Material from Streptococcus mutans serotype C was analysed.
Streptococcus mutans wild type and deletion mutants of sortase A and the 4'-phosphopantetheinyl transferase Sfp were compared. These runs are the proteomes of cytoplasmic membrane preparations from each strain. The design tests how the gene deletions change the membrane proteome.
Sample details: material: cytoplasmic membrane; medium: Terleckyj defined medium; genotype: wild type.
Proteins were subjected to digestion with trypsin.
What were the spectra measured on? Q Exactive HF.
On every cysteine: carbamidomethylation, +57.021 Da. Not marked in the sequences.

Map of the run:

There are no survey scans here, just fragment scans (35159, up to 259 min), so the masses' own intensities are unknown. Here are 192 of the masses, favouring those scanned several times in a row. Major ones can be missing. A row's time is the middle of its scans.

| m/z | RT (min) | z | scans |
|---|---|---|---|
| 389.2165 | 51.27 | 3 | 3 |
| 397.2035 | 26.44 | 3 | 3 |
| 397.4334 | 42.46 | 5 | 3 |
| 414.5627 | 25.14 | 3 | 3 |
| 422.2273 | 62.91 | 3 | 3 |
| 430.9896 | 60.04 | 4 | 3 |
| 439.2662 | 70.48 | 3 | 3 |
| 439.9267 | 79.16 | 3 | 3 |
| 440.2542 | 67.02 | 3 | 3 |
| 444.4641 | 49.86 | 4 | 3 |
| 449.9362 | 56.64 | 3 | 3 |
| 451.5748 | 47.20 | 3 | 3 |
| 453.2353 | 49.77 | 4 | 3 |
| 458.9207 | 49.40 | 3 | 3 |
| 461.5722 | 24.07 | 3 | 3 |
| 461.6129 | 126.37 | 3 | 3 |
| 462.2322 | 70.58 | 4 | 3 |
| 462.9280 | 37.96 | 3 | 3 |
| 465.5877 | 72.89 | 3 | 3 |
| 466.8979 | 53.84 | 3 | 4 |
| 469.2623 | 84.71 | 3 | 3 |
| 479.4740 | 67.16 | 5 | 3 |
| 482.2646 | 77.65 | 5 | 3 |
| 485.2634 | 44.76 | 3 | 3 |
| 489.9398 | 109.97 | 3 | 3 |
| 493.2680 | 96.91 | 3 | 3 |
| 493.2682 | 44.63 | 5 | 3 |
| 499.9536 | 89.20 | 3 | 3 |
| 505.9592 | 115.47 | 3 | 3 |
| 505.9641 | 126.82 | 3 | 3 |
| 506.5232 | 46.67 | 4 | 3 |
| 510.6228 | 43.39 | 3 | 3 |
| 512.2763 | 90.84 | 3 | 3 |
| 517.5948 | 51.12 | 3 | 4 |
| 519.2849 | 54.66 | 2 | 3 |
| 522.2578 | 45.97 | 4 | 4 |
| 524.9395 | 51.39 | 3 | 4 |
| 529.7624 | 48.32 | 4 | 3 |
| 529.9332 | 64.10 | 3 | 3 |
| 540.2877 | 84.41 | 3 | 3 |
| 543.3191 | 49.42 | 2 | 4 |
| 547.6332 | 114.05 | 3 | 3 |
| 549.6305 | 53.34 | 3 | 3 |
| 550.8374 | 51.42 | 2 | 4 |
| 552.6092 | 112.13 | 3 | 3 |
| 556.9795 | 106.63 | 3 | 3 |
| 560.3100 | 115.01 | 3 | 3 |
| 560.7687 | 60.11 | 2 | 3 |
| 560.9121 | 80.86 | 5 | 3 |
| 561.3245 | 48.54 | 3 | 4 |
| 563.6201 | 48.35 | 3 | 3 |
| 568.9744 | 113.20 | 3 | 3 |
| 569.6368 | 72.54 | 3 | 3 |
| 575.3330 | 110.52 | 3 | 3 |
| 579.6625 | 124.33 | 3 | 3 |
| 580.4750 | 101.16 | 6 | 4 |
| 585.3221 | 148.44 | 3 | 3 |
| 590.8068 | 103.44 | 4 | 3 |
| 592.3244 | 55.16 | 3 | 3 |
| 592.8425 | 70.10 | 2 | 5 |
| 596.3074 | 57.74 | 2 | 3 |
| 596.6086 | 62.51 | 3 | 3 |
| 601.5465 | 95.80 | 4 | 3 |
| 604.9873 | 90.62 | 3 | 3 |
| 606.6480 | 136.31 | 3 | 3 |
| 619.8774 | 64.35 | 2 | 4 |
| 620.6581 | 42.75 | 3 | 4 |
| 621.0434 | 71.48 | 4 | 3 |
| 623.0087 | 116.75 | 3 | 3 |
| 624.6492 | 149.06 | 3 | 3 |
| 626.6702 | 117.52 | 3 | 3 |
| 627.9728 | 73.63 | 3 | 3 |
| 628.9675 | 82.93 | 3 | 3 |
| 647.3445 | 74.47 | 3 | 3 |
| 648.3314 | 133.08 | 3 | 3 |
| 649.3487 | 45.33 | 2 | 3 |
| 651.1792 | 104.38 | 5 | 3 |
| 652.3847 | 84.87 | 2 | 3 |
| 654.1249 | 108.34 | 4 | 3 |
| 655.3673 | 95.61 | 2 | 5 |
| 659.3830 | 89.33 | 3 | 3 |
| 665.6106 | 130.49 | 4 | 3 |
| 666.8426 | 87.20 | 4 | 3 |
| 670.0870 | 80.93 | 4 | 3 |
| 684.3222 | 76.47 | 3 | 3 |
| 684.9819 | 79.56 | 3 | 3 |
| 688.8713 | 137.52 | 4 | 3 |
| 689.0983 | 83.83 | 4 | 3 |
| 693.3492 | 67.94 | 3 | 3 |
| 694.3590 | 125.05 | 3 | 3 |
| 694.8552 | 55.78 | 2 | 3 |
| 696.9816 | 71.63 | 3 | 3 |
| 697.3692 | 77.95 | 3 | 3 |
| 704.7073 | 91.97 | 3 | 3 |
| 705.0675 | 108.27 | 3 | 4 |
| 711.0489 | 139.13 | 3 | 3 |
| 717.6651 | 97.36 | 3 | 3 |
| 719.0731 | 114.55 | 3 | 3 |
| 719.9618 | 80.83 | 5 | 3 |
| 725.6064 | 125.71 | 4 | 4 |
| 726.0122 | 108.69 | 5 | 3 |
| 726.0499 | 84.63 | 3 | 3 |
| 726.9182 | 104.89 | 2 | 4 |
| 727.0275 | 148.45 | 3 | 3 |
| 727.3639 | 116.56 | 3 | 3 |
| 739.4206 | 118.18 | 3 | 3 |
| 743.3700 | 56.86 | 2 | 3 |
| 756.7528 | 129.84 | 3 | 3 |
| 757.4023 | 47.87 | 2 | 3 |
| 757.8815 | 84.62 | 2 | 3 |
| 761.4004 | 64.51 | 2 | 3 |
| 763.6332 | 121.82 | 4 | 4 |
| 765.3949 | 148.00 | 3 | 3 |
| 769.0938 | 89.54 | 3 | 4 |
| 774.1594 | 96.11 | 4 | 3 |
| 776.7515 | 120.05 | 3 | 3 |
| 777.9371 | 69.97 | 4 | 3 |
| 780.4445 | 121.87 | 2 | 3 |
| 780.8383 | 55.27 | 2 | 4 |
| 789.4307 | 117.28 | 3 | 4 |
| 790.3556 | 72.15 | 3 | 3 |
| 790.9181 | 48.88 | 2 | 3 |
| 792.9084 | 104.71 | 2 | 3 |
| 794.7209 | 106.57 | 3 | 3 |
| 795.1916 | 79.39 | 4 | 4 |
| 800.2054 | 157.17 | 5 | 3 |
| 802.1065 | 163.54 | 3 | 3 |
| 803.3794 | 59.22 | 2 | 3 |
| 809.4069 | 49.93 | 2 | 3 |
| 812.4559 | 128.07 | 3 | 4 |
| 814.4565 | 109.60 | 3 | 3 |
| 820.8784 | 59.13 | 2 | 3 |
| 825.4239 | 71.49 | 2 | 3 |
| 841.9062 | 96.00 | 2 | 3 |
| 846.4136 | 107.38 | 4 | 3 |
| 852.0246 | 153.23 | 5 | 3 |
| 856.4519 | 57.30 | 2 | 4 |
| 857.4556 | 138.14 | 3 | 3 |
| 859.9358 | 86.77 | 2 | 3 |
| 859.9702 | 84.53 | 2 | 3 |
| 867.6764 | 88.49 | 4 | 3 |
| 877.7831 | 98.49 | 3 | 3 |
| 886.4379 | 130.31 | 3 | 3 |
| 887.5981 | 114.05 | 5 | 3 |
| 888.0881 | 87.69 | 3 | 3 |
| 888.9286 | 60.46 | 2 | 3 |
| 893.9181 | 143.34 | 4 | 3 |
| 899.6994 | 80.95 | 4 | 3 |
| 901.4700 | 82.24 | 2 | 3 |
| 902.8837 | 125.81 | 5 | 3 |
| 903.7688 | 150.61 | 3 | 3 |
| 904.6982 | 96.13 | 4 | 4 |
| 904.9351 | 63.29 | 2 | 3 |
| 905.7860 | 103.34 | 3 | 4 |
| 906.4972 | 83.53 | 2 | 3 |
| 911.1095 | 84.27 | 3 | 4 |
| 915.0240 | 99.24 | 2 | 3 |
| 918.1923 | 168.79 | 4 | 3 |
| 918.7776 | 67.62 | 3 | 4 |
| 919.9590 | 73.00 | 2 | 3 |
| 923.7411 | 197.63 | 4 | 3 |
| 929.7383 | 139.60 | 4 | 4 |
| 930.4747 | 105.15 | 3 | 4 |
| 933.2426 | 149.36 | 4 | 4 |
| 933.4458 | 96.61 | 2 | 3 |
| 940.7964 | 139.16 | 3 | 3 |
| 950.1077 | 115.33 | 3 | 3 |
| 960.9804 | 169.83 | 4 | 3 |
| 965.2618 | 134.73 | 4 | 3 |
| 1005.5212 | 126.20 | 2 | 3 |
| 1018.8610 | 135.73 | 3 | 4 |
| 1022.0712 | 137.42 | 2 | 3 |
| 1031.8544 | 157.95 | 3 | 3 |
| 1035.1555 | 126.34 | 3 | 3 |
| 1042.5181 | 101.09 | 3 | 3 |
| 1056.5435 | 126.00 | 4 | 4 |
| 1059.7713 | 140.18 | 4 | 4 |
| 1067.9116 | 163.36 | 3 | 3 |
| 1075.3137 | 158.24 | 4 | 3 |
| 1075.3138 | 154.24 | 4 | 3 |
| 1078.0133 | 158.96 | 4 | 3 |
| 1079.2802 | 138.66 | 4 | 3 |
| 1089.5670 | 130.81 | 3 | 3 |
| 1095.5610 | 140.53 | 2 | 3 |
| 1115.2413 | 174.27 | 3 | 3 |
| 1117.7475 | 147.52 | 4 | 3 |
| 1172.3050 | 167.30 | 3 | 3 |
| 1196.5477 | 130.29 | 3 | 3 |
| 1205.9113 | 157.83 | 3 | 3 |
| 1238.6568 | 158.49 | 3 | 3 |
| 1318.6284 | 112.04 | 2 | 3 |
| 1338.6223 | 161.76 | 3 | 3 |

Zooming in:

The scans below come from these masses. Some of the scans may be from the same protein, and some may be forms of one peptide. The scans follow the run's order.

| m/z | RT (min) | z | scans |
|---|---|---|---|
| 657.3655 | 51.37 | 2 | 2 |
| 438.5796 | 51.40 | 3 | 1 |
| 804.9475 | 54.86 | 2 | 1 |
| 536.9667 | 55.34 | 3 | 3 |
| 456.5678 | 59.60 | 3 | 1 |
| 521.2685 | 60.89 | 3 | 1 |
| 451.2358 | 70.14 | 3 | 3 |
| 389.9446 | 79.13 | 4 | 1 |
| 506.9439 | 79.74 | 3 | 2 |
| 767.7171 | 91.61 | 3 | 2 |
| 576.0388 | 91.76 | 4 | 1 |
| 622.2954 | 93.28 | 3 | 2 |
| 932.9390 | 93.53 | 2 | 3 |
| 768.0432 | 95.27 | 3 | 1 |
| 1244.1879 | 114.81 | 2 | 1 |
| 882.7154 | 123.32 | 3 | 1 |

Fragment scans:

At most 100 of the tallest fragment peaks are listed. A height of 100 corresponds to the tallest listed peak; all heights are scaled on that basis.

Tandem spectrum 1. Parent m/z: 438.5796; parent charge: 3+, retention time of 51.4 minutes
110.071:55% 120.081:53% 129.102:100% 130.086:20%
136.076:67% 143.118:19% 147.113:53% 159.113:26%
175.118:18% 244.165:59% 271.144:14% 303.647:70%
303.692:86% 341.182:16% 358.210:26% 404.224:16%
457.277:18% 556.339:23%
Fragment matches:
m/z 147.113: y1
m/z 244.165: y2
m/z 358.210: y3
m/z 457.277: y4
m/z 556.339: y5
m/z 129.102: y1-H2O
m/z 130.086: y1-NH3
m/z 341.182: y3-NH3
m/z 159.113: a2
Assignment: VSVIGNGMVVNPK
Match confidence: 0.90
Lower-ranked matches: none

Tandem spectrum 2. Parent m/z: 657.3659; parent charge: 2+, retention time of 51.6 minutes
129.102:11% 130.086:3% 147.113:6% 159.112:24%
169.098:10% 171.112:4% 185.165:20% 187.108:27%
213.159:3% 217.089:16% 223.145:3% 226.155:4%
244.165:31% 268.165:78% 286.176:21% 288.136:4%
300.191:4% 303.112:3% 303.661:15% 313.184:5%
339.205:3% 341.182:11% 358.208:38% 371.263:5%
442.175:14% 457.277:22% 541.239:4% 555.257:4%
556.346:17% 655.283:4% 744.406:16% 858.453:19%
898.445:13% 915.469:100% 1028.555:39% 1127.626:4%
Same neutral mass as scan 1, at another charge and at about the same time. Recurring here: scan 1's y1, y2, y3, y4 and y5.
Fragment matches:
m/z 147.113: y1
m/z 244.165: y2
m/z 358.208: y3
m/z 457.277: y4
m/z 556.346: y5
m/z 744.406: y7
m/z 858.453: y8
m/z 915.469: y9
m/z 1028.555: y10
m/z 1127.626: y11
m/z 187.108: b2
m/z 286.176: b3
m/z 129.102: y1-H2O
m/z 130.086: y1-NH3
m/z 226.155: y2-H2O
m/z 341.182: y3-NH3
m/z 898.445: y9-NH3
m/z 169.098: b2-H2O
m/z 268.165: b3-H2O
m/z 159.112: a2
m/z 171.112: int IG
m/z 185.165: int VI-CO
m/z 213.159: int VI
m/z 288.136: int GMV
m/z 300.191: int SVI
m/z 303.112: int NGM
m/z 313.184: int VVN
Assignment: VSVIGNGMVVNPK
Match confidence: 0.99
Lower-ranked matches: none

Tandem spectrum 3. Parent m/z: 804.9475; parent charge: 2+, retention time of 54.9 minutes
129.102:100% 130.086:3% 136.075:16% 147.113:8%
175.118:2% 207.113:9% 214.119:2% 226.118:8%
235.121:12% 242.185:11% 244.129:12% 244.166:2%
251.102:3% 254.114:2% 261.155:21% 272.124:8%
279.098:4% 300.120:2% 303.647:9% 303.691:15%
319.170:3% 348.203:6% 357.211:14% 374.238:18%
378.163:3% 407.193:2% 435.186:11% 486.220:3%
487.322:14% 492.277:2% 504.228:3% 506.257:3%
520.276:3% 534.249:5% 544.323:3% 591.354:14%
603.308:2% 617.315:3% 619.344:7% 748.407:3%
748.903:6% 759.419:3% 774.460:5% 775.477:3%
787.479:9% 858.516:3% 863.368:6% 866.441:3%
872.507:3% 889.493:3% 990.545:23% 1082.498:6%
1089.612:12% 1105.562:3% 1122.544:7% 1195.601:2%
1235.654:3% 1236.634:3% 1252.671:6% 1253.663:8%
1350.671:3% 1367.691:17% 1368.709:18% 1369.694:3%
Fragment matches:
m/z 147.113: y1
m/z 261.155: y2
m/z 374.238: y3
m/z 487.322: y4
m/z 774.460: y7
m/z 889.493: y8
m/z 990.545: y9
m/z 1089.612: y10
m/z 1252.671: y11
m/z 1367.691: y12
m/z 748.407: y13^2+
m/z 242.185: b2
m/z 357.211: b3
m/z 520.276: b4
m/z 619.344: b5
m/z 1235.654: b11
m/z 129.102: y1-H2O
m/z 130.086: y1-NH3
m/z 244.129: y2-NH3
m/z 1350.671: y12-NH3
m/z 492.277: a4
m/z 378.163: int DYV
m/z 407.193: int KDY
m/z 506.257: int KDYV
m/z 136.075: immonium Y
Assignment: IKDYVTDTSVILNK
Match confidence: 0.99
Lower-ranked matches: none

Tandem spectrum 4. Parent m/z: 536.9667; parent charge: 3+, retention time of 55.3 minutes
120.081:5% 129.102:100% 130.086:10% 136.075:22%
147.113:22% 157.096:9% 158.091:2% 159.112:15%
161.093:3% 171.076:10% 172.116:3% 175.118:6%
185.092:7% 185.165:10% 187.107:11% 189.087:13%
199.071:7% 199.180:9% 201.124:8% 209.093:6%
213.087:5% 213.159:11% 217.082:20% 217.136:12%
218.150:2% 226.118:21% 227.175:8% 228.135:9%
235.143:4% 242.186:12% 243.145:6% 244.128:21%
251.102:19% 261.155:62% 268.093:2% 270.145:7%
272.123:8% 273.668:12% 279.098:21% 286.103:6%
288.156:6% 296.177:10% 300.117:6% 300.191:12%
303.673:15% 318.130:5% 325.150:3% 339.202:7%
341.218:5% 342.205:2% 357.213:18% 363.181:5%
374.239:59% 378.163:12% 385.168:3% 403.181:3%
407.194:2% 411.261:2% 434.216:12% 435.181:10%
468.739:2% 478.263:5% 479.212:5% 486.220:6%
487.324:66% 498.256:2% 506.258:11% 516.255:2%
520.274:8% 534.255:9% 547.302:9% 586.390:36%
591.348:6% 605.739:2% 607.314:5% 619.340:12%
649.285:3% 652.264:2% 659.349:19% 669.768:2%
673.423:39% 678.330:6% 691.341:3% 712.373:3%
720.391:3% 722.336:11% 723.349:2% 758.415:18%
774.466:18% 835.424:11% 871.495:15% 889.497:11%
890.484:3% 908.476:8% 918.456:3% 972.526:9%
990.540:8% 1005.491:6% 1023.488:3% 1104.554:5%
Same neutral mass as scan 3, in a different charge state and at about the same time. Shared peaks include scan 3's b5, y1, y2, y3, y4, y7, y8 and y9.
Fragment matches:
m/z 147.113: y1
m/z 261.155: y2
m/z 374.239: y3
m/z 487.324: y4
m/z 586.390: y5
m/z 673.423: y6
m/z 774.466: y7
m/z 889.497: y8
m/z 990.540: y9
m/z 242.186: b2
m/z 357.213: b3
m/z 520.274: b4
m/z 619.340: b5
m/z 720.391: b6
m/z 835.424: b7
m/z 468.739: b8^2+
m/z 1023.488: b9
m/z 129.102: y1-H2O
m/z 130.086: y1-NH3
m/z 243.145: y2-H2O
m/z 244.128: y2-NH3
m/z 871.495: y8-H2O
m/z 972.526: y9-H2O
m/z 339.202: b3-H2O
m/z 918.456: b8-H2O
m/z 1005.491: b9-H2O
m/z 1104.554: b10-H2O
m/z 591.348: a5
m/z 159.112: int SV-CO
m/z 161.093: int TS-CO
m/z 171.076: int TS-H2O
m/z 185.165: int VI-CO
m/z 187.107: int SV
m/z 189.087: int TS
m/z 199.071: int TD-H2O
m/z 199.180: int IL-CO
m/z 201.124: int VT
m/z 213.159: int VI
m/z 217.082: int TD
m/z 227.175: int IL
m/z 228.135: int LN
m/z 251.102: int DY-CO
m/z 270.145: int TSV-H2O
m/z 279.098: int DY
m/z 288.156: int TSV
m/z 300.117: int TDT-H2O
m/z 300.191: int SVI
m/z 318.130: int TDT
m/z 341.218: int ILN
m/z 378.163: int DYV
m/z 403.181: int DTSV
m/z 407.194: int KDY
m/z 479.212: int DYVT
m/z 506.258: int KDYV
m/z 136.075: immonium Y
Assignment: IKDYVTDTSVILNK
Match confidence: 0.99
Lower-ranked matches: none

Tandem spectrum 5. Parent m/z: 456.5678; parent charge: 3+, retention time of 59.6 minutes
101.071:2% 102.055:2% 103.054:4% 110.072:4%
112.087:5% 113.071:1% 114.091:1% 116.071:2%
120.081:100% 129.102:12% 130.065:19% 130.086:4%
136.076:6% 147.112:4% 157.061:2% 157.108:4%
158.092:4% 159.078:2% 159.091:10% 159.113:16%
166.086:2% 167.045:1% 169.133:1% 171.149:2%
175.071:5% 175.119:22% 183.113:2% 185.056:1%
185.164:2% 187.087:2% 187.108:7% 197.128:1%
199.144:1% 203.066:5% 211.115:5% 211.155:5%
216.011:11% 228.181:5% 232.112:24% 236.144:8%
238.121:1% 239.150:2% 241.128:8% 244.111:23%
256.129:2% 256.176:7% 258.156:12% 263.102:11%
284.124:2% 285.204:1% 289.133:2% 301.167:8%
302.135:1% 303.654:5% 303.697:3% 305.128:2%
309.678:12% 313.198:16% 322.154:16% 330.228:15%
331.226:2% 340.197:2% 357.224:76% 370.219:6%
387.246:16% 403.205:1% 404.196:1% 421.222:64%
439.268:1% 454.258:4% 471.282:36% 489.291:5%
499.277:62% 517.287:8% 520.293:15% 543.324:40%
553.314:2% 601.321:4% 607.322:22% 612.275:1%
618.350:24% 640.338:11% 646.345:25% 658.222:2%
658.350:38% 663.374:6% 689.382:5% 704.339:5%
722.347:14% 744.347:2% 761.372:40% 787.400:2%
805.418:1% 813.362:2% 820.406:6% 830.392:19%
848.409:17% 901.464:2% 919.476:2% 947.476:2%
Fragment matches:
m/z 175.119: y1
m/z 322.154: y2
m/z 421.222: y3
m/z 211.115: y3^2+
m/z 520.293: y4
m/z 607.322: y5
m/z 722.347: y6
m/z 256.176: b2
m/z 313.198: b3
m/z 499.277: b4
m/z 646.345: b5
m/z 761.372: b6
m/z 848.409: b7
m/z 947.476: b8
m/z 157.108: y1-H2O
m/z 158.092: y1-NH3
m/z 258.156: y2-CH4SO
m/z 305.128: y2-NH3
m/z 357.224: y3-CH4SO
m/z 404.196: y3-NH3
m/z 543.324: y5-CH4SO
m/z 658.350: y6-CH4SO
m/z 704.339: y6-H2O
m/z 805.418: y7-CH4SO
m/z 239.150: b2-NH3
m/z 120.081: b2-NH3^2+
m/z 744.347: b6-NH3
m/z 830.392: b7-H2O
m/z 228.181: a2
m/z 285.204: a3
m/z 471.282: a4
m/z 618.350: a5
m/z 820.406: a7
m/z 919.476: a8
m/z 159.113: int SV-CO
m/z 171.149: int VV-CO
m/z 175.071: int DS-CO
m/z 185.056: int DS-H2O
m/z 187.108: int SV
m/z 199.144: int VV
m/z 203.066: int DS
m/z 263.102: int FD
m/z 284.124: int DSV-H2O
m/z 302.135: int DSV
m/z 112.087: immonium R-NH3
m/z 159.091: immonium W
Assignment: RVGWFDSVVM[Oxidation]R
Match confidence: 0.99
Lower-ranked matches: none

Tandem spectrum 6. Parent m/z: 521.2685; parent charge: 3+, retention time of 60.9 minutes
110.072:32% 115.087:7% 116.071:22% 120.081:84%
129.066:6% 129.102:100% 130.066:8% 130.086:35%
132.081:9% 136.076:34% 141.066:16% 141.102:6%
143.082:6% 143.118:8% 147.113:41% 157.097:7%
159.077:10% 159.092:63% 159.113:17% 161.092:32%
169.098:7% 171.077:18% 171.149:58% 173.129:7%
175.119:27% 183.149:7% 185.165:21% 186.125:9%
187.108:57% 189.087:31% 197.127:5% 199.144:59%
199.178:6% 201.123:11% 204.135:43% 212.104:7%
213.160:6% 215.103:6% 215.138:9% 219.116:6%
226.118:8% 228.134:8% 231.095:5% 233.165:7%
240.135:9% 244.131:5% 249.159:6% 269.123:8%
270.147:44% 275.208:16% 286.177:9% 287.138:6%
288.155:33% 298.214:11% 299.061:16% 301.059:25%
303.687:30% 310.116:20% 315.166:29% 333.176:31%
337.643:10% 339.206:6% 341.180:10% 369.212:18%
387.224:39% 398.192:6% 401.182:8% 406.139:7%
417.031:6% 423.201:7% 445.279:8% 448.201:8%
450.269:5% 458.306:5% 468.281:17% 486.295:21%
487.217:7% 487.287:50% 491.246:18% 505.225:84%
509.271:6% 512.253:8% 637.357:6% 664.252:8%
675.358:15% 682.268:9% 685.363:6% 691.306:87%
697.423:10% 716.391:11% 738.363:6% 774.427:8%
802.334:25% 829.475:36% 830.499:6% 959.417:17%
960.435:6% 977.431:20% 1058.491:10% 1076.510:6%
Fragment matches:
m/z 147.113: y1
m/z 204.135: y2
m/z 333.176: y3
m/z 448.201: y4
m/z 505.225: y5
m/z 691.306: y6
m/z 977.431: y9
m/z 1076.510: y10
m/z 189.087: b2
m/z 288.155: b3
m/z 387.224: b4
m/z 486.295: b5
m/z 129.102: y1-H2O
m/z 130.086: y1-NH3
m/z 186.125: y2-H2O
m/z 187.108: y2-NH3
m/z 315.166: y3-H2O
m/z 487.217: y5-H2O
m/z 337.643: y6-NH3^2+
m/z 802.334: y7-NH3
m/z 401.182: y7-H2O^2+
m/z 959.417: y9-H2O
m/z 1058.491: y10-H2O
m/z 171.077: b2-H2O
m/z 270.147: b3-H2O
m/z 369.212: b4-H2O
m/z 468.281: b5-H2O
m/z 161.092: a2
m/z 141.066: int GT-H2O
m/z 157.097: int VG
m/z 159.077: int GT
m/z 171.149: int VV-CO
m/z 199.144: int VV
m/z 286.177: int SVV
m/z 298.214: int VVV
m/z 159.092: immonium W
Assignment: TSVVVVGTQWGDEGK
Match confidence: 0.99
Lower-ranked matches: none

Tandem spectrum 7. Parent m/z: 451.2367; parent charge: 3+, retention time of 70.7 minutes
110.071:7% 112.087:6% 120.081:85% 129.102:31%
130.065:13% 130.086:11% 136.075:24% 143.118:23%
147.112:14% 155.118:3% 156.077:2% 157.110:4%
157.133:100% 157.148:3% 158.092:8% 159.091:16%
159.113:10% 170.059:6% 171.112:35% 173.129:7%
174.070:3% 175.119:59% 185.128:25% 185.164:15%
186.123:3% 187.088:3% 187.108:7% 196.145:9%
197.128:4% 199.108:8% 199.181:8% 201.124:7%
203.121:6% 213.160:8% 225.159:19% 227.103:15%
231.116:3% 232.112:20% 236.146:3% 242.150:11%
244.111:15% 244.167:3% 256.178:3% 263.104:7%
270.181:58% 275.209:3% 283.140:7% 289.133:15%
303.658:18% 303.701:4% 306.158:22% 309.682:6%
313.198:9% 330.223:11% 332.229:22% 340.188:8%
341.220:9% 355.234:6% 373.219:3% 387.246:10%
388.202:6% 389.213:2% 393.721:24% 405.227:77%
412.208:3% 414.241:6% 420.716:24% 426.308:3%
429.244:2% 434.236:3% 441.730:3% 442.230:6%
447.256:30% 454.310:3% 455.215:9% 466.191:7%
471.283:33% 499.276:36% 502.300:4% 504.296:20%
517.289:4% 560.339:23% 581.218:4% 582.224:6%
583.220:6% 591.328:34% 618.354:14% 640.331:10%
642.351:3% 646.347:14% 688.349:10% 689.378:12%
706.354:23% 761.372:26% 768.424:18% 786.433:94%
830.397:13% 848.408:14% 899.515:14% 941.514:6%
Relative to scan 5, this peptide measures about 15.99 Da lighter. The peaks in common include that scan's b2, b3, b4, b5, b6, b7 and y1. Shifted by that mass: scan 5's y2 to 306.158, y3 to 405.227, y4 to 504.296, y5 to 591.328, y6 to 706.354.
Fragment matches:
m/z 175.119: y1
m/z 306.158: y2
m/z 405.227: y3
m/z 504.296: y4
m/z 591.328: y5
m/z 706.354: y6
m/z 256.178: b2
m/z 313.198: b3
m/z 499.276: b4
m/z 646.347: b5
m/z 761.372: b6
m/z 848.408: b7
m/z 157.110: y1-H2O
m/z 158.092: y1-NH3
m/z 289.133: y2-NH3
m/z 388.202: y3-NH3
m/z 688.349: y6-H2O
m/z 120.081: b2-NH3^2+
m/z 830.397: b7-H2O
m/z 471.283: a4
m/z 618.354: a5
m/z 112.087: immonium R-NH3
m/z 159.091: immonium W
Assignment: RVGWFDSVVMR
Match confidence: 0.99
Lower-ranked matches: none

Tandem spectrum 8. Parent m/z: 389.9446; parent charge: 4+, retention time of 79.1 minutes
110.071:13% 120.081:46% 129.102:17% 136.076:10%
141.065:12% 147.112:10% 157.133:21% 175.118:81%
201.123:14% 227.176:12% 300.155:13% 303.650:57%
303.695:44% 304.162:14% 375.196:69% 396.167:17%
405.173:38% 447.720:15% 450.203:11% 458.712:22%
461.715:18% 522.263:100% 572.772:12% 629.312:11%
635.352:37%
Fragment matches:
m/z 175.118: y1
m/z 304.162: y2
m/z 375.196: y3
m/z 522.263: y4
m/z 635.352: y5
m/z 458.712: y7^2+
m/z 572.772: y9^2+
m/z 629.312: y10^2+
m/z 300.155: b3
m/z 461.715: b8^2+
m/z 450.203: y7-NH3^2+
m/z 157.133: a2
m/z 227.176: int LL
m/z 120.081: immonium F
Assignment: IADLLDKDIFAER with a calcium ion in place of two protons (+37.947 Da) (unlocalised)
Match confidence: 0.90
Lower-ranked matches: none

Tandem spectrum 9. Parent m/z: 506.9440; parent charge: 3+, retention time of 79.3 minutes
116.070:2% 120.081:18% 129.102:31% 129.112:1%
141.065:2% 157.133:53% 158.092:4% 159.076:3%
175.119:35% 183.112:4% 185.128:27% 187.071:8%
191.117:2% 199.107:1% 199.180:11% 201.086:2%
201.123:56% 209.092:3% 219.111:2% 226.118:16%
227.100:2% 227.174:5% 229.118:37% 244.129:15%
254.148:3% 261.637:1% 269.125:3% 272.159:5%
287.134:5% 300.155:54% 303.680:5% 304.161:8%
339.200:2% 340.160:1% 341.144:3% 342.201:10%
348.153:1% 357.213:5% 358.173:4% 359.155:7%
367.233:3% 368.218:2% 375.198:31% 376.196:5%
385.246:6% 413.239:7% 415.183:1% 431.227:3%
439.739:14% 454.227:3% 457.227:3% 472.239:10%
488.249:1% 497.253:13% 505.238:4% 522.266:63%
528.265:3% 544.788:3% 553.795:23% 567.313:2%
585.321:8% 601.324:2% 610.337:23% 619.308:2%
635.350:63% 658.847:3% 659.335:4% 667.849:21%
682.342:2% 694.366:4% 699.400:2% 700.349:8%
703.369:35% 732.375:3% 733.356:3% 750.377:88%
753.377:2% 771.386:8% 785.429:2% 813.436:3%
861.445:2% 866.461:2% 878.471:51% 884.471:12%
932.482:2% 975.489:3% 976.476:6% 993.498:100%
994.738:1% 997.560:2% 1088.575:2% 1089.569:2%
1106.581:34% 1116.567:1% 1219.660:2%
Against scan 8, this peptide measures about 37.94 Da lighter. Recurring here: that scan's b3, y1, y2, y3, y4 and y5. Shifted by that mass, divided by the ion's charge: scan 8's y7^2+ to 439.739, y9^2+ to 553.795, y10^2+ to 610.337.
Fragment matches:
m/z 175.119: y1
m/z 304.161: y2
m/z 375.198: y3
m/z 522.266: y4
m/z 261.637: y4^2+
m/z 635.350: y5
m/z 750.377: y6
m/z 878.471: y7
m/z 439.739: y7^2+
m/z 993.498: y8
m/z 497.253: y8^2+
m/z 1106.581: y9
m/z 553.795: y9^2+
m/z 1219.660: y10
m/z 610.337: y10^2+
m/z 667.849: y11^2+
m/z 703.369: y12^2+
m/z 185.128: b2
m/z 300.155: b3
m/z 413.239: b4
m/z 884.471: b8
m/z 997.560: b9
m/z 158.092: y1-NH3
m/z 287.134: y2-NH3
m/z 358.173: y3-NH3
m/z 505.238: y4-NH3
m/z 733.356: y6-NH3
m/z 861.445: y7-NH3
m/z 431.227: y7-NH3^2+
m/z 975.489: y8-H2O
m/z 976.476: y8-NH3
m/z 488.249: y8-H2O^2+
m/z 1088.575: y9-H2O
m/z 544.788: y9-H2O^2+
m/z 658.847: y11-H2O^2+
m/z 659.335: y11-NH3^2+
m/z 694.366: y12-H2O^2+
m/z 866.461: b8-H2O
m/z 157.133: a2
m/z 272.159: a3
m/z 385.246: a4
m/z 159.076: int AD-CO
m/z 187.071: int AD
m/z 191.117: int FA-CO
m/z 199.180: int LL-CO
m/z 201.086: int AE
m/z 201.123: int DL-CO
m/z 219.111: int FA
m/z 227.174: int LL
m/z 229.118: int DL
m/z 244.129: int DK
m/z 342.201: int DLL
m/z 348.153: int FAE
m/z 357.213: int LDK
m/z 359.155: int DKD
m/z 457.227: int DLLD
m/z 472.239: int LDKD
m/z 120.081: immonium F
m/z 129.112: immonium R
m/z 1089.569: y9-H2O 13C
Assignment: IADLLDKDIFAER
Match confidence: 0.99
Lower-ranked matches: none

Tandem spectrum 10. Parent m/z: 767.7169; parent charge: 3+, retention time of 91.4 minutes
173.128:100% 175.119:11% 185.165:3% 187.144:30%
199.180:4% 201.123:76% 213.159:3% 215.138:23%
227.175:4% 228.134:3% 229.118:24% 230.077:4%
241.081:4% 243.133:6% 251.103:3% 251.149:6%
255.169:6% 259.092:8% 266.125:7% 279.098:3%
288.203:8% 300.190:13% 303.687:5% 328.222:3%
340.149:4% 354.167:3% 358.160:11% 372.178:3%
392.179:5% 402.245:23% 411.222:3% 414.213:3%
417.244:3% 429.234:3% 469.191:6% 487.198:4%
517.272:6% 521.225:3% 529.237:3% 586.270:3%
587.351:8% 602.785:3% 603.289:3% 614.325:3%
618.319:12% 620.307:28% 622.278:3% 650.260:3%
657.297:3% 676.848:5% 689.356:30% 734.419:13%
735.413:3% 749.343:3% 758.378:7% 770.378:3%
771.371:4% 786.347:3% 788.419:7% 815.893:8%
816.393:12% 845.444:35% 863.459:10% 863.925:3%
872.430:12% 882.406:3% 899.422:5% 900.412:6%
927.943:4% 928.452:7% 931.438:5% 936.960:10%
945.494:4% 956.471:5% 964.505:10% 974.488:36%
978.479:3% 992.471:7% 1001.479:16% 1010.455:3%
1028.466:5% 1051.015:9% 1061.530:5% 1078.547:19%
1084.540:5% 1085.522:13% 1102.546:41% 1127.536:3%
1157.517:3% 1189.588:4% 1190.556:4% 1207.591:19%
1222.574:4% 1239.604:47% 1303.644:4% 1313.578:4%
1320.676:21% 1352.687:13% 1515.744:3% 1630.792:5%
Fragment matches:
m/z 175.119: y1
m/z 288.203: y2
m/z 402.245: y3
m/z 517.272: y4
m/z 618.319: y5
m/z 689.356: y6
m/z 788.419: y7
m/z 845.444: y8
m/z 974.488: y9
m/z 1102.546: y10
m/z 1239.604: y11
m/z 620.307: y11^2+
m/z 1352.687: y12
m/z 676.848: y12^2+
m/z 1515.744: y13
m/z 758.378: y13^2+
m/z 1630.792: y14
m/z 815.893: y14^2+
m/z 872.430: y15^2+
m/z 936.960: y16^2+
m/z 1001.479: y17^2+
m/z 1051.015: y18^2+
m/z 201.123: b2
m/z 300.190: b3
m/z 429.234: b4
m/z 956.471: y9-H2O
m/z 1084.540: y10-H2O
m/z 1085.522: y10-NH3
m/z 1222.574: y11-NH3
m/z 863.925: y15-NH3^2+
m/z 927.943: y16-H2O^2+
m/z 992.471: y17-H2O^2+
m/z 411.222: b4-H2O
m/z 931.438: b8-H2O
m/z 173.128: a2
m/z 185.165: int LV-CO
m/z 213.159: int LV
m/z 228.134: int NL
m/z 229.118: int VE
m/z 230.077: int DN
m/z 241.081: int EE-H2O
m/z 243.133: int EL
m/z 251.103: int DY-CO
m/z 251.149: int LH
m/z 259.092: int EE
m/z 266.125: int HQ
m/z 279.098: int DY
m/z 340.149: int VEE-H2O
m/z 354.167: int EEL-H2O
m/z 358.160: int VEE
m/z 372.178: int EEL
m/z 392.179: int LDY
m/z 414.213: int YLH
m/z 521.225: int ELDY
m/z 529.237: int DYLH
m/z 816.393: y14^2+ 13C
m/z 928.452: y16-H2O^2+ 13C
Assignment: SLVEELDYLHQEGVATDNLR
Match confidence: 0.99
Lower-ranked matches: none
Probably co-isolated: TILENTEFGLELR, 2+, precursor 767.91. Ions: b2 215.138, b3 328.222, y3 417.244, y5 587.351, y6 734.419, y7 863.459, y8 964.505, y9 1078.547, y10 1207.591, y11 1320.676

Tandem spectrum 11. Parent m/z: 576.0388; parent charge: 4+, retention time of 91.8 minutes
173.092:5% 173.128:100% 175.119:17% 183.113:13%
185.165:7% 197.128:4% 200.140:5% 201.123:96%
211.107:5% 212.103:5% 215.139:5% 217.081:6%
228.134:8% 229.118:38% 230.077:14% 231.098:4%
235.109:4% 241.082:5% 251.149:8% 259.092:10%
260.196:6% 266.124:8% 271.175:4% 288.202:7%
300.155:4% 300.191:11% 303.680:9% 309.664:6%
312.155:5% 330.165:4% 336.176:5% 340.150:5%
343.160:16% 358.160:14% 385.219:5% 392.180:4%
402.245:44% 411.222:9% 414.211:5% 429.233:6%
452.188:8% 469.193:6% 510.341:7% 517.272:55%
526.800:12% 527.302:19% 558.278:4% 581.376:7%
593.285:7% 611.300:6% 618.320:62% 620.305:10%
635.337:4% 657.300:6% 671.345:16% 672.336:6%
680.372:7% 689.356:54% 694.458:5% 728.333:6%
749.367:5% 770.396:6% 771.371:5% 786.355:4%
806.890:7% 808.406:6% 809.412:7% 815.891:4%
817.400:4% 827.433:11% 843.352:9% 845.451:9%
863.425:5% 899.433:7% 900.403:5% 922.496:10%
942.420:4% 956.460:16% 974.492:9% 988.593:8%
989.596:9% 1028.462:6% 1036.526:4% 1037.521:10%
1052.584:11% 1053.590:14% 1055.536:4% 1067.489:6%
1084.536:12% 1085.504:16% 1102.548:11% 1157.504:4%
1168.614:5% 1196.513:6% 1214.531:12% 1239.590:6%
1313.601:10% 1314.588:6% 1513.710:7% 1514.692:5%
The same neutral mass as scan 10, at another charge and at about the same time. The peaks in common include scan 10's y4, y5, y6, y8, y9, y10, y11^2+ and y14^2+.
Fragment matches:
m/z 175.119: y1
m/z 288.202: y2
m/z 402.245: y3
m/z 517.272: y4
m/z 618.320: y5
m/z 309.664: y5^2+
m/z 689.356: y6
m/z 845.451: y8
m/z 974.492: y9
m/z 1102.548: y10
m/z 620.305: y11^2+
m/z 815.891: y14^2+
m/z 201.123: b2
m/z 300.191: b3
m/z 429.233: b4
m/z 558.278: b5
m/z 1513.710: b13
m/z 806.890: b14^2+
m/z 271.175: y2-NH3
m/z 385.219: y3-NH3
m/z 671.345: y6-H2O
m/z 672.336: y6-NH3
m/z 336.176: y6-H2O^2+
m/z 827.433: y8-H2O
m/z 1084.536: y10-H2O
m/z 611.300: y11-H2O^2+
m/z 749.367: y13-H2O^2+
m/z 863.425: y15-H2O^2+
m/z 183.113: b2-H2O
m/z 411.222: b4-H2O
m/z 173.128: a2
m/z 173.092: int AT
m/z 211.107: int VE-H2O
m/z 217.081: int TD
m/z 229.118: int VE
m/z 230.077: int DN
m/z 231.098: int EE-CO
m/z 241.082: int EE-H2O
m/z 251.149: int LH
m/z 259.092: int EE
m/z 266.124: int HQ
m/z 340.150: int VEE-H2O
m/z 358.160: int VEE
m/z 392.180: int LDY
m/z 414.211: int YLH
m/z 452.188: int HQEG
Assignment: SLVEELDYLHQEGVATDNLR
Match confidence: 0.99
Lower-ranked matches: none
Probably co-isolated: INDLTDPNM[Oxidation]LAHLLK, 3+, precursor 575.31. Ions: b2 228.134, y2 260.196, b3 343.160, y4 510.341, y5 581.376, y6 694.458, y9 1052.584

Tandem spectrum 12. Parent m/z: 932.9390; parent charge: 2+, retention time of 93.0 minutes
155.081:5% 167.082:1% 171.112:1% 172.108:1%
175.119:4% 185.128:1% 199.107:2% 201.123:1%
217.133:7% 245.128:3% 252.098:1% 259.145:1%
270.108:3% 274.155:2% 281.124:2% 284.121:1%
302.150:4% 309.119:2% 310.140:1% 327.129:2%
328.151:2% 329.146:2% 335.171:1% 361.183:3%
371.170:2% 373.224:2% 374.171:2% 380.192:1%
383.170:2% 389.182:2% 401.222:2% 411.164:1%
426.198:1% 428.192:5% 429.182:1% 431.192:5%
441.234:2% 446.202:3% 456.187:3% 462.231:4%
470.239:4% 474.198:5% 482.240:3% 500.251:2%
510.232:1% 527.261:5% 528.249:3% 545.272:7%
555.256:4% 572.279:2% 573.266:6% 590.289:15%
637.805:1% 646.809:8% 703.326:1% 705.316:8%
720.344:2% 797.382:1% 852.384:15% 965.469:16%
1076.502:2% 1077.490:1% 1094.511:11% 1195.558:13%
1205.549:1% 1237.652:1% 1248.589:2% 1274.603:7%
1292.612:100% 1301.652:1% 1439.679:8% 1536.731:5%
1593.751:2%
Fragment matches:
m/z 175.119: y1
m/z 361.183: y3
m/z 462.231: y4
m/z 590.289: y5
m/z 705.316: y6
m/z 852.384: y7
m/z 965.469: y8
m/z 1094.511: y9
m/z 1195.558: y10
m/z 1292.612: y11
m/z 646.809: y11^2+
m/z 1439.679: y12
m/z 720.344: y12^2+
m/z 1536.731: y13
m/z 1593.751: y14
m/z 797.382: y14^2+
m/z 329.146: b4
m/z 426.198: b5
m/z 573.266: b6
m/z 572.279: y5-H2O
m/z 1076.502: y9-H2O
m/z 1077.490: y9-NH3
m/z 1274.603: y11-H2O
m/z 637.805: y11-H2O^2+
m/z 555.256: b6-H2O
m/z 545.272: a6
m/z 155.081: int GP
m/z 171.112: int PT-CO
m/z 199.107: int PT
m/z 217.133: int PF-CO
m/z 245.128: int PF
m/z 270.108: int DGP
m/z 302.150: int GPF
m/z 310.140: int PTE-H2O
m/z 327.129: int GDGP
m/z 328.151: int PTE
m/z 441.234: int PTEL
m/z 703.326: int PTELFD
Assignment: VGDGPFPTELFDQTGER
Match confidence: 0.99
Lower-ranked matches: none

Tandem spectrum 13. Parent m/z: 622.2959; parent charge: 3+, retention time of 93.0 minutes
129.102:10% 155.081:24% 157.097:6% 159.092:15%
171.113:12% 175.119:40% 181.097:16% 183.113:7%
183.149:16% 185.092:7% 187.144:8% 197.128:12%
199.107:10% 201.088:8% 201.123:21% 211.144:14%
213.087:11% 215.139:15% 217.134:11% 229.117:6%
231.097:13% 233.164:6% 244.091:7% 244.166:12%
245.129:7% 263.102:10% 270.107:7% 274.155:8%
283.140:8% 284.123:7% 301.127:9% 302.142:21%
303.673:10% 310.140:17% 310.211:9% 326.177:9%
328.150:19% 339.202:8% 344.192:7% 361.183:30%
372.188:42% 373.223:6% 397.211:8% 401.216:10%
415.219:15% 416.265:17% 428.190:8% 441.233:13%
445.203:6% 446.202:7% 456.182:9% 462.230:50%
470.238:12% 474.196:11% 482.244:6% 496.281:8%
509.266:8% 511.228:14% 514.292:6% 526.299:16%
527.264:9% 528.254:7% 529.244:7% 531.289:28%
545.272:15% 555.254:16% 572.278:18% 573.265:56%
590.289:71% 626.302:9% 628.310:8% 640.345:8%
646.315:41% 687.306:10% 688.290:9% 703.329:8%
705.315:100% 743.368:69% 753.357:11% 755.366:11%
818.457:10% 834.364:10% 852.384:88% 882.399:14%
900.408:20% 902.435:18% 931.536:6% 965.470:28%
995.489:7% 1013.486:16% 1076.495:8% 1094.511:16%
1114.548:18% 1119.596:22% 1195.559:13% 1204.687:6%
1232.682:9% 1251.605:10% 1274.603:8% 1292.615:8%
The same neutral mass as scan 12, in a different charge state and at about the same time. Shared peaks include scan 12's y4, y5, y6, y7, y8, y9, y10 and y11.
Fragment matches:
m/z 175.119: y1
m/z 361.183: y3
m/z 181.097: y3^2+
m/z 462.230: y4
m/z 590.289: y5
m/z 705.315: y6
m/z 852.384: y7
m/z 965.470: y8
m/z 1094.511: y9
m/z 1195.559: y10
m/z 1292.615: y11
m/z 157.097: b2
m/z 573.265: b6
m/z 900.408: b9
m/z 1013.486: b10
m/z 445.203: y4-NH3
m/z 572.278: y5-H2O
m/z 687.306: y6-H2O
m/z 688.290: y6-NH3
m/z 1076.495: y9-H2O
m/z 1274.603: y11-H2O
m/z 555.254: b6-H2O
m/z 753.357: b8-H2O
m/z 882.399: b9-H2O
m/z 995.489: b10-H2O
m/z 129.102: a2
m/z 545.272: a6
m/z 155.081: int GP
m/z 171.113: int PT-CO
m/z 199.107: int PT
m/z 213.087: int TE-H2O
m/z 217.134: int PF-CO
m/z 231.097: int TE
m/z 244.091: int DQ
m/z 245.129: int PF
m/z 263.102: int FD
m/z 270.107: int DGP
m/z 310.140: int PTE-H2O
m/z 328.150: int PTE
m/z 441.233: int PTEL
m/z 703.329: int PTELFD
Assignment: VGDGPFPTELFDQTGER
Match confidence: 0.99
Lower-ranked matches: none

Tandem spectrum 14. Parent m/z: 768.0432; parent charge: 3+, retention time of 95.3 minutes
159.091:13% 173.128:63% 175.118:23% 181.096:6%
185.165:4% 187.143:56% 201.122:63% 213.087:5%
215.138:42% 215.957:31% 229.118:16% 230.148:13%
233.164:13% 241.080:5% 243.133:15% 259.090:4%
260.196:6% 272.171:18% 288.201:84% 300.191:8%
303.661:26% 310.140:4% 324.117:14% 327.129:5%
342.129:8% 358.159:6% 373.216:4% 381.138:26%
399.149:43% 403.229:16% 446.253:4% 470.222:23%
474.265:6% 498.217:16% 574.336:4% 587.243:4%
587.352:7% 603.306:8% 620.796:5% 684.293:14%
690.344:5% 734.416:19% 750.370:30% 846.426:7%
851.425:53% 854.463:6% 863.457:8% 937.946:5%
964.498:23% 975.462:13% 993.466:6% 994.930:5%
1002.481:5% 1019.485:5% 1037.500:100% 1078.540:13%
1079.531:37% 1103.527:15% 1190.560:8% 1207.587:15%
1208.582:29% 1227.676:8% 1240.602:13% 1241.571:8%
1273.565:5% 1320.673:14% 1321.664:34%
Compared with scan 10, this peptide measures about 0.98 Da heavier. Shared peaks include that scan's b2, b3, y1 and y2. Moved by the same mass: that scan's y3 to 403.229, y6 to 690.344, y8 to 846.426, y9 to 975.462, y10 to 1103.527.
Fragment matches:
m/z 175.118: y1
m/z 288.201: y2
m/z 403.229: y3
m/z 690.344: y6
m/z 846.426: y8
m/z 975.462: y9
m/z 1103.527: y10
m/z 620.796: y11^2+
m/z 201.122: b2
m/z 300.191: b3
m/z 173.128: a2
m/z 358.159: int VEE
Assignment: SLVEELDYLHQEGVATDN[Deamidated]LR
Match confidence: 0.99
Lower-ranked matches: none

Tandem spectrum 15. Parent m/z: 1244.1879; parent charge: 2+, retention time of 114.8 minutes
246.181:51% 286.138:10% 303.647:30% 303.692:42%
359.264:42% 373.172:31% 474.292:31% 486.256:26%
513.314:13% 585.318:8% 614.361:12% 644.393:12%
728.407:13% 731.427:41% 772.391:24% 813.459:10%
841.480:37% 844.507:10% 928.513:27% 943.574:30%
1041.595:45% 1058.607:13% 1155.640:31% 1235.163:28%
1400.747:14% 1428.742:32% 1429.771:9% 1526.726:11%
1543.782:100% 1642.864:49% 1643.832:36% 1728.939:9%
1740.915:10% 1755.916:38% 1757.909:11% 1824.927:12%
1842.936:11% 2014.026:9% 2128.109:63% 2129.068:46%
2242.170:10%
Fragment matches:
m/z 246.181: y2
m/z 359.264: y3
m/z 474.292: y4
m/z 644.393: y6
m/z 731.427: y7
m/z 844.507: y8
m/z 943.574: y9
m/z 1058.607: y10
m/z 513.314: b5
m/z 614.361: b6
m/z 728.407: b7
m/z 841.480: b8
m/z 928.513: b9
m/z 1041.595: b10
m/z 1155.640: b11
m/z 1428.742: b13
m/z 1543.782: b14
m/z 772.391: b14^2+
m/z 1642.864: b15
m/z 1755.916: b16
m/z 1842.936: b17
m/z 2128.109: b20
m/z 1740.915: y16-H2O
m/z 1526.726: b14-NH3
m/z 1824.927: b17-H2O
m/z 1235.163: prec-NH3^2+
m/z 286.138: int GLD
m/z 373.172: int SGLD
Assignment: RVSGITNLSLNCIDVLSGLDIVK with an M+1 precursor
Match confidence: 0.99
Lower-ranked matches: none

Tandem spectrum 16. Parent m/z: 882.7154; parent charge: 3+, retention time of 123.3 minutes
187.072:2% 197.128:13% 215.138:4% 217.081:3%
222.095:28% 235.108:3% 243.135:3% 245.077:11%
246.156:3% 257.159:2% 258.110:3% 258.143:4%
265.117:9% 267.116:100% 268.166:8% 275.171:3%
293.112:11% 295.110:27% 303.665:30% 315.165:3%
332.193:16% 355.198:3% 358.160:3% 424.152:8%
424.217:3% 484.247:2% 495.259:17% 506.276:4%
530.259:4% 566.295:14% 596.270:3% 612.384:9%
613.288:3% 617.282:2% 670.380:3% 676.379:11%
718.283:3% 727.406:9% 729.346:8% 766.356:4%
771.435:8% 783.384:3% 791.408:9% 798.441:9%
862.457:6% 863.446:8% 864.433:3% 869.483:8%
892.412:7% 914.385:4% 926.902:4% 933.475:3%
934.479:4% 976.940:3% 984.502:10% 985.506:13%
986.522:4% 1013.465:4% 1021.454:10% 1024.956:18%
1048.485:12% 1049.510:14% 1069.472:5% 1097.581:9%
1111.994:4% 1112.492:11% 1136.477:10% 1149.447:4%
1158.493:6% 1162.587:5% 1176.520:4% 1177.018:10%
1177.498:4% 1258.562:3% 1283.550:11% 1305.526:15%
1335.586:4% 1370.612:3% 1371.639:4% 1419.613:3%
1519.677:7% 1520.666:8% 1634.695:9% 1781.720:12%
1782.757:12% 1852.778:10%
Fragment matches:
m/z 275.171: y2
m/z 332.193: y3
m/z 495.259: y4
m/z 566.295: y5
m/z 729.346: y6
m/z 892.412: y7
m/z 1021.454: y8
m/z 1158.493: y9
m/z 1305.526: y10
m/z 1519.677: y12
m/z 1634.695: y13
m/z 1852.778: y15
m/z 926.902: y15^2+
m/z 1024.956: y17^2+
m/z 1111.994: y19^2+
m/z 1176.520: y20^2+
m/z 295.110: b2
m/z 424.152: b3
m/z 257.159: y2-H2O
m/z 258.143: y2-NH3
m/z 315.165: y3-NH3
m/z 267.116: a2
m/z 197.128: int PV
m/z 215.138: int TI
m/z 217.081: int ES
m/z 235.108: int YA
m/z 265.117: int YE-CO
m/z 268.166: int PVA
m/z 293.112: int YE
m/z 355.198: int SPVA
m/z 530.259: int PVAFD
m/z 1177.018: y20^2+ 13C
Assignment: MYESSPVAFDTIFDEYYAYGQK with a sodium ion in place of a proton (+21.982 Da); the site is not settled
Match confidence: 0.90
Lower-ranked matches: none

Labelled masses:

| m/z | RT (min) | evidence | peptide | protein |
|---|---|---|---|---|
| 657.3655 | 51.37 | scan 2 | VSVIGNGMVVNPK | purA |
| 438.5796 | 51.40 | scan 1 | VSVIGNGMVVNPK | purA |
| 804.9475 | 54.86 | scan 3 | IKDYVTDTSVILNK | purA |
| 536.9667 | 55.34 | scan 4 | IKDYVTDTSVILNK | purA |
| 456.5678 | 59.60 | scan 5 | RVGWFDSVVM[Oxidation]R | purA |
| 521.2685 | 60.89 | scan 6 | TSVVVVGTQWGDEGK | purA |
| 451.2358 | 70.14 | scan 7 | RVGWFDSVVMR | purA |
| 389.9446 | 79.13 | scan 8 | IADLLDKDIFAER and a calcium ion in place of two protons (+37.947 Da), position not fixed by the fragments | purA |
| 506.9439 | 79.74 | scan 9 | IADLLDKDIFAER | purA |
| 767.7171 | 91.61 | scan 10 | SLVEELDYLHQEGVATDNLR | purA |
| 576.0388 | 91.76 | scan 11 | SLVEELDYLHQEGVATDNLR | purA |
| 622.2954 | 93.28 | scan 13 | VGDGPFPTELFDQTGER | purA |
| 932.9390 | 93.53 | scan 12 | VGDGPFPTELFDQTGER | purA |
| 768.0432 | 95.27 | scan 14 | SLVEELDYLHQEGVATDN[Deamidated]LR | purA |
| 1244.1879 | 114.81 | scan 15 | RVSGITNLSLNCIDVLSGLDIVK with an M+1 precursor | purA |
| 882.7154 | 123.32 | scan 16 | MYESSPVAFDTIFDEYYAYGQK with a sodium ion in place of a proton (+21.982 Da); the site is not settled | purA |

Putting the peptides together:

- Scans 1, 2, 3, 4, 5, 6, 7, 8, 9, 10, 11, 12, 13, 14, 15 and 16: 9 peptides of Adenylosuccinate synthetase (purA, Q8DW14). These scans cover residues 2-16, 65-97, 147-159, 174-209, 272-288, 305-315 and 319-341 of its 429 residues.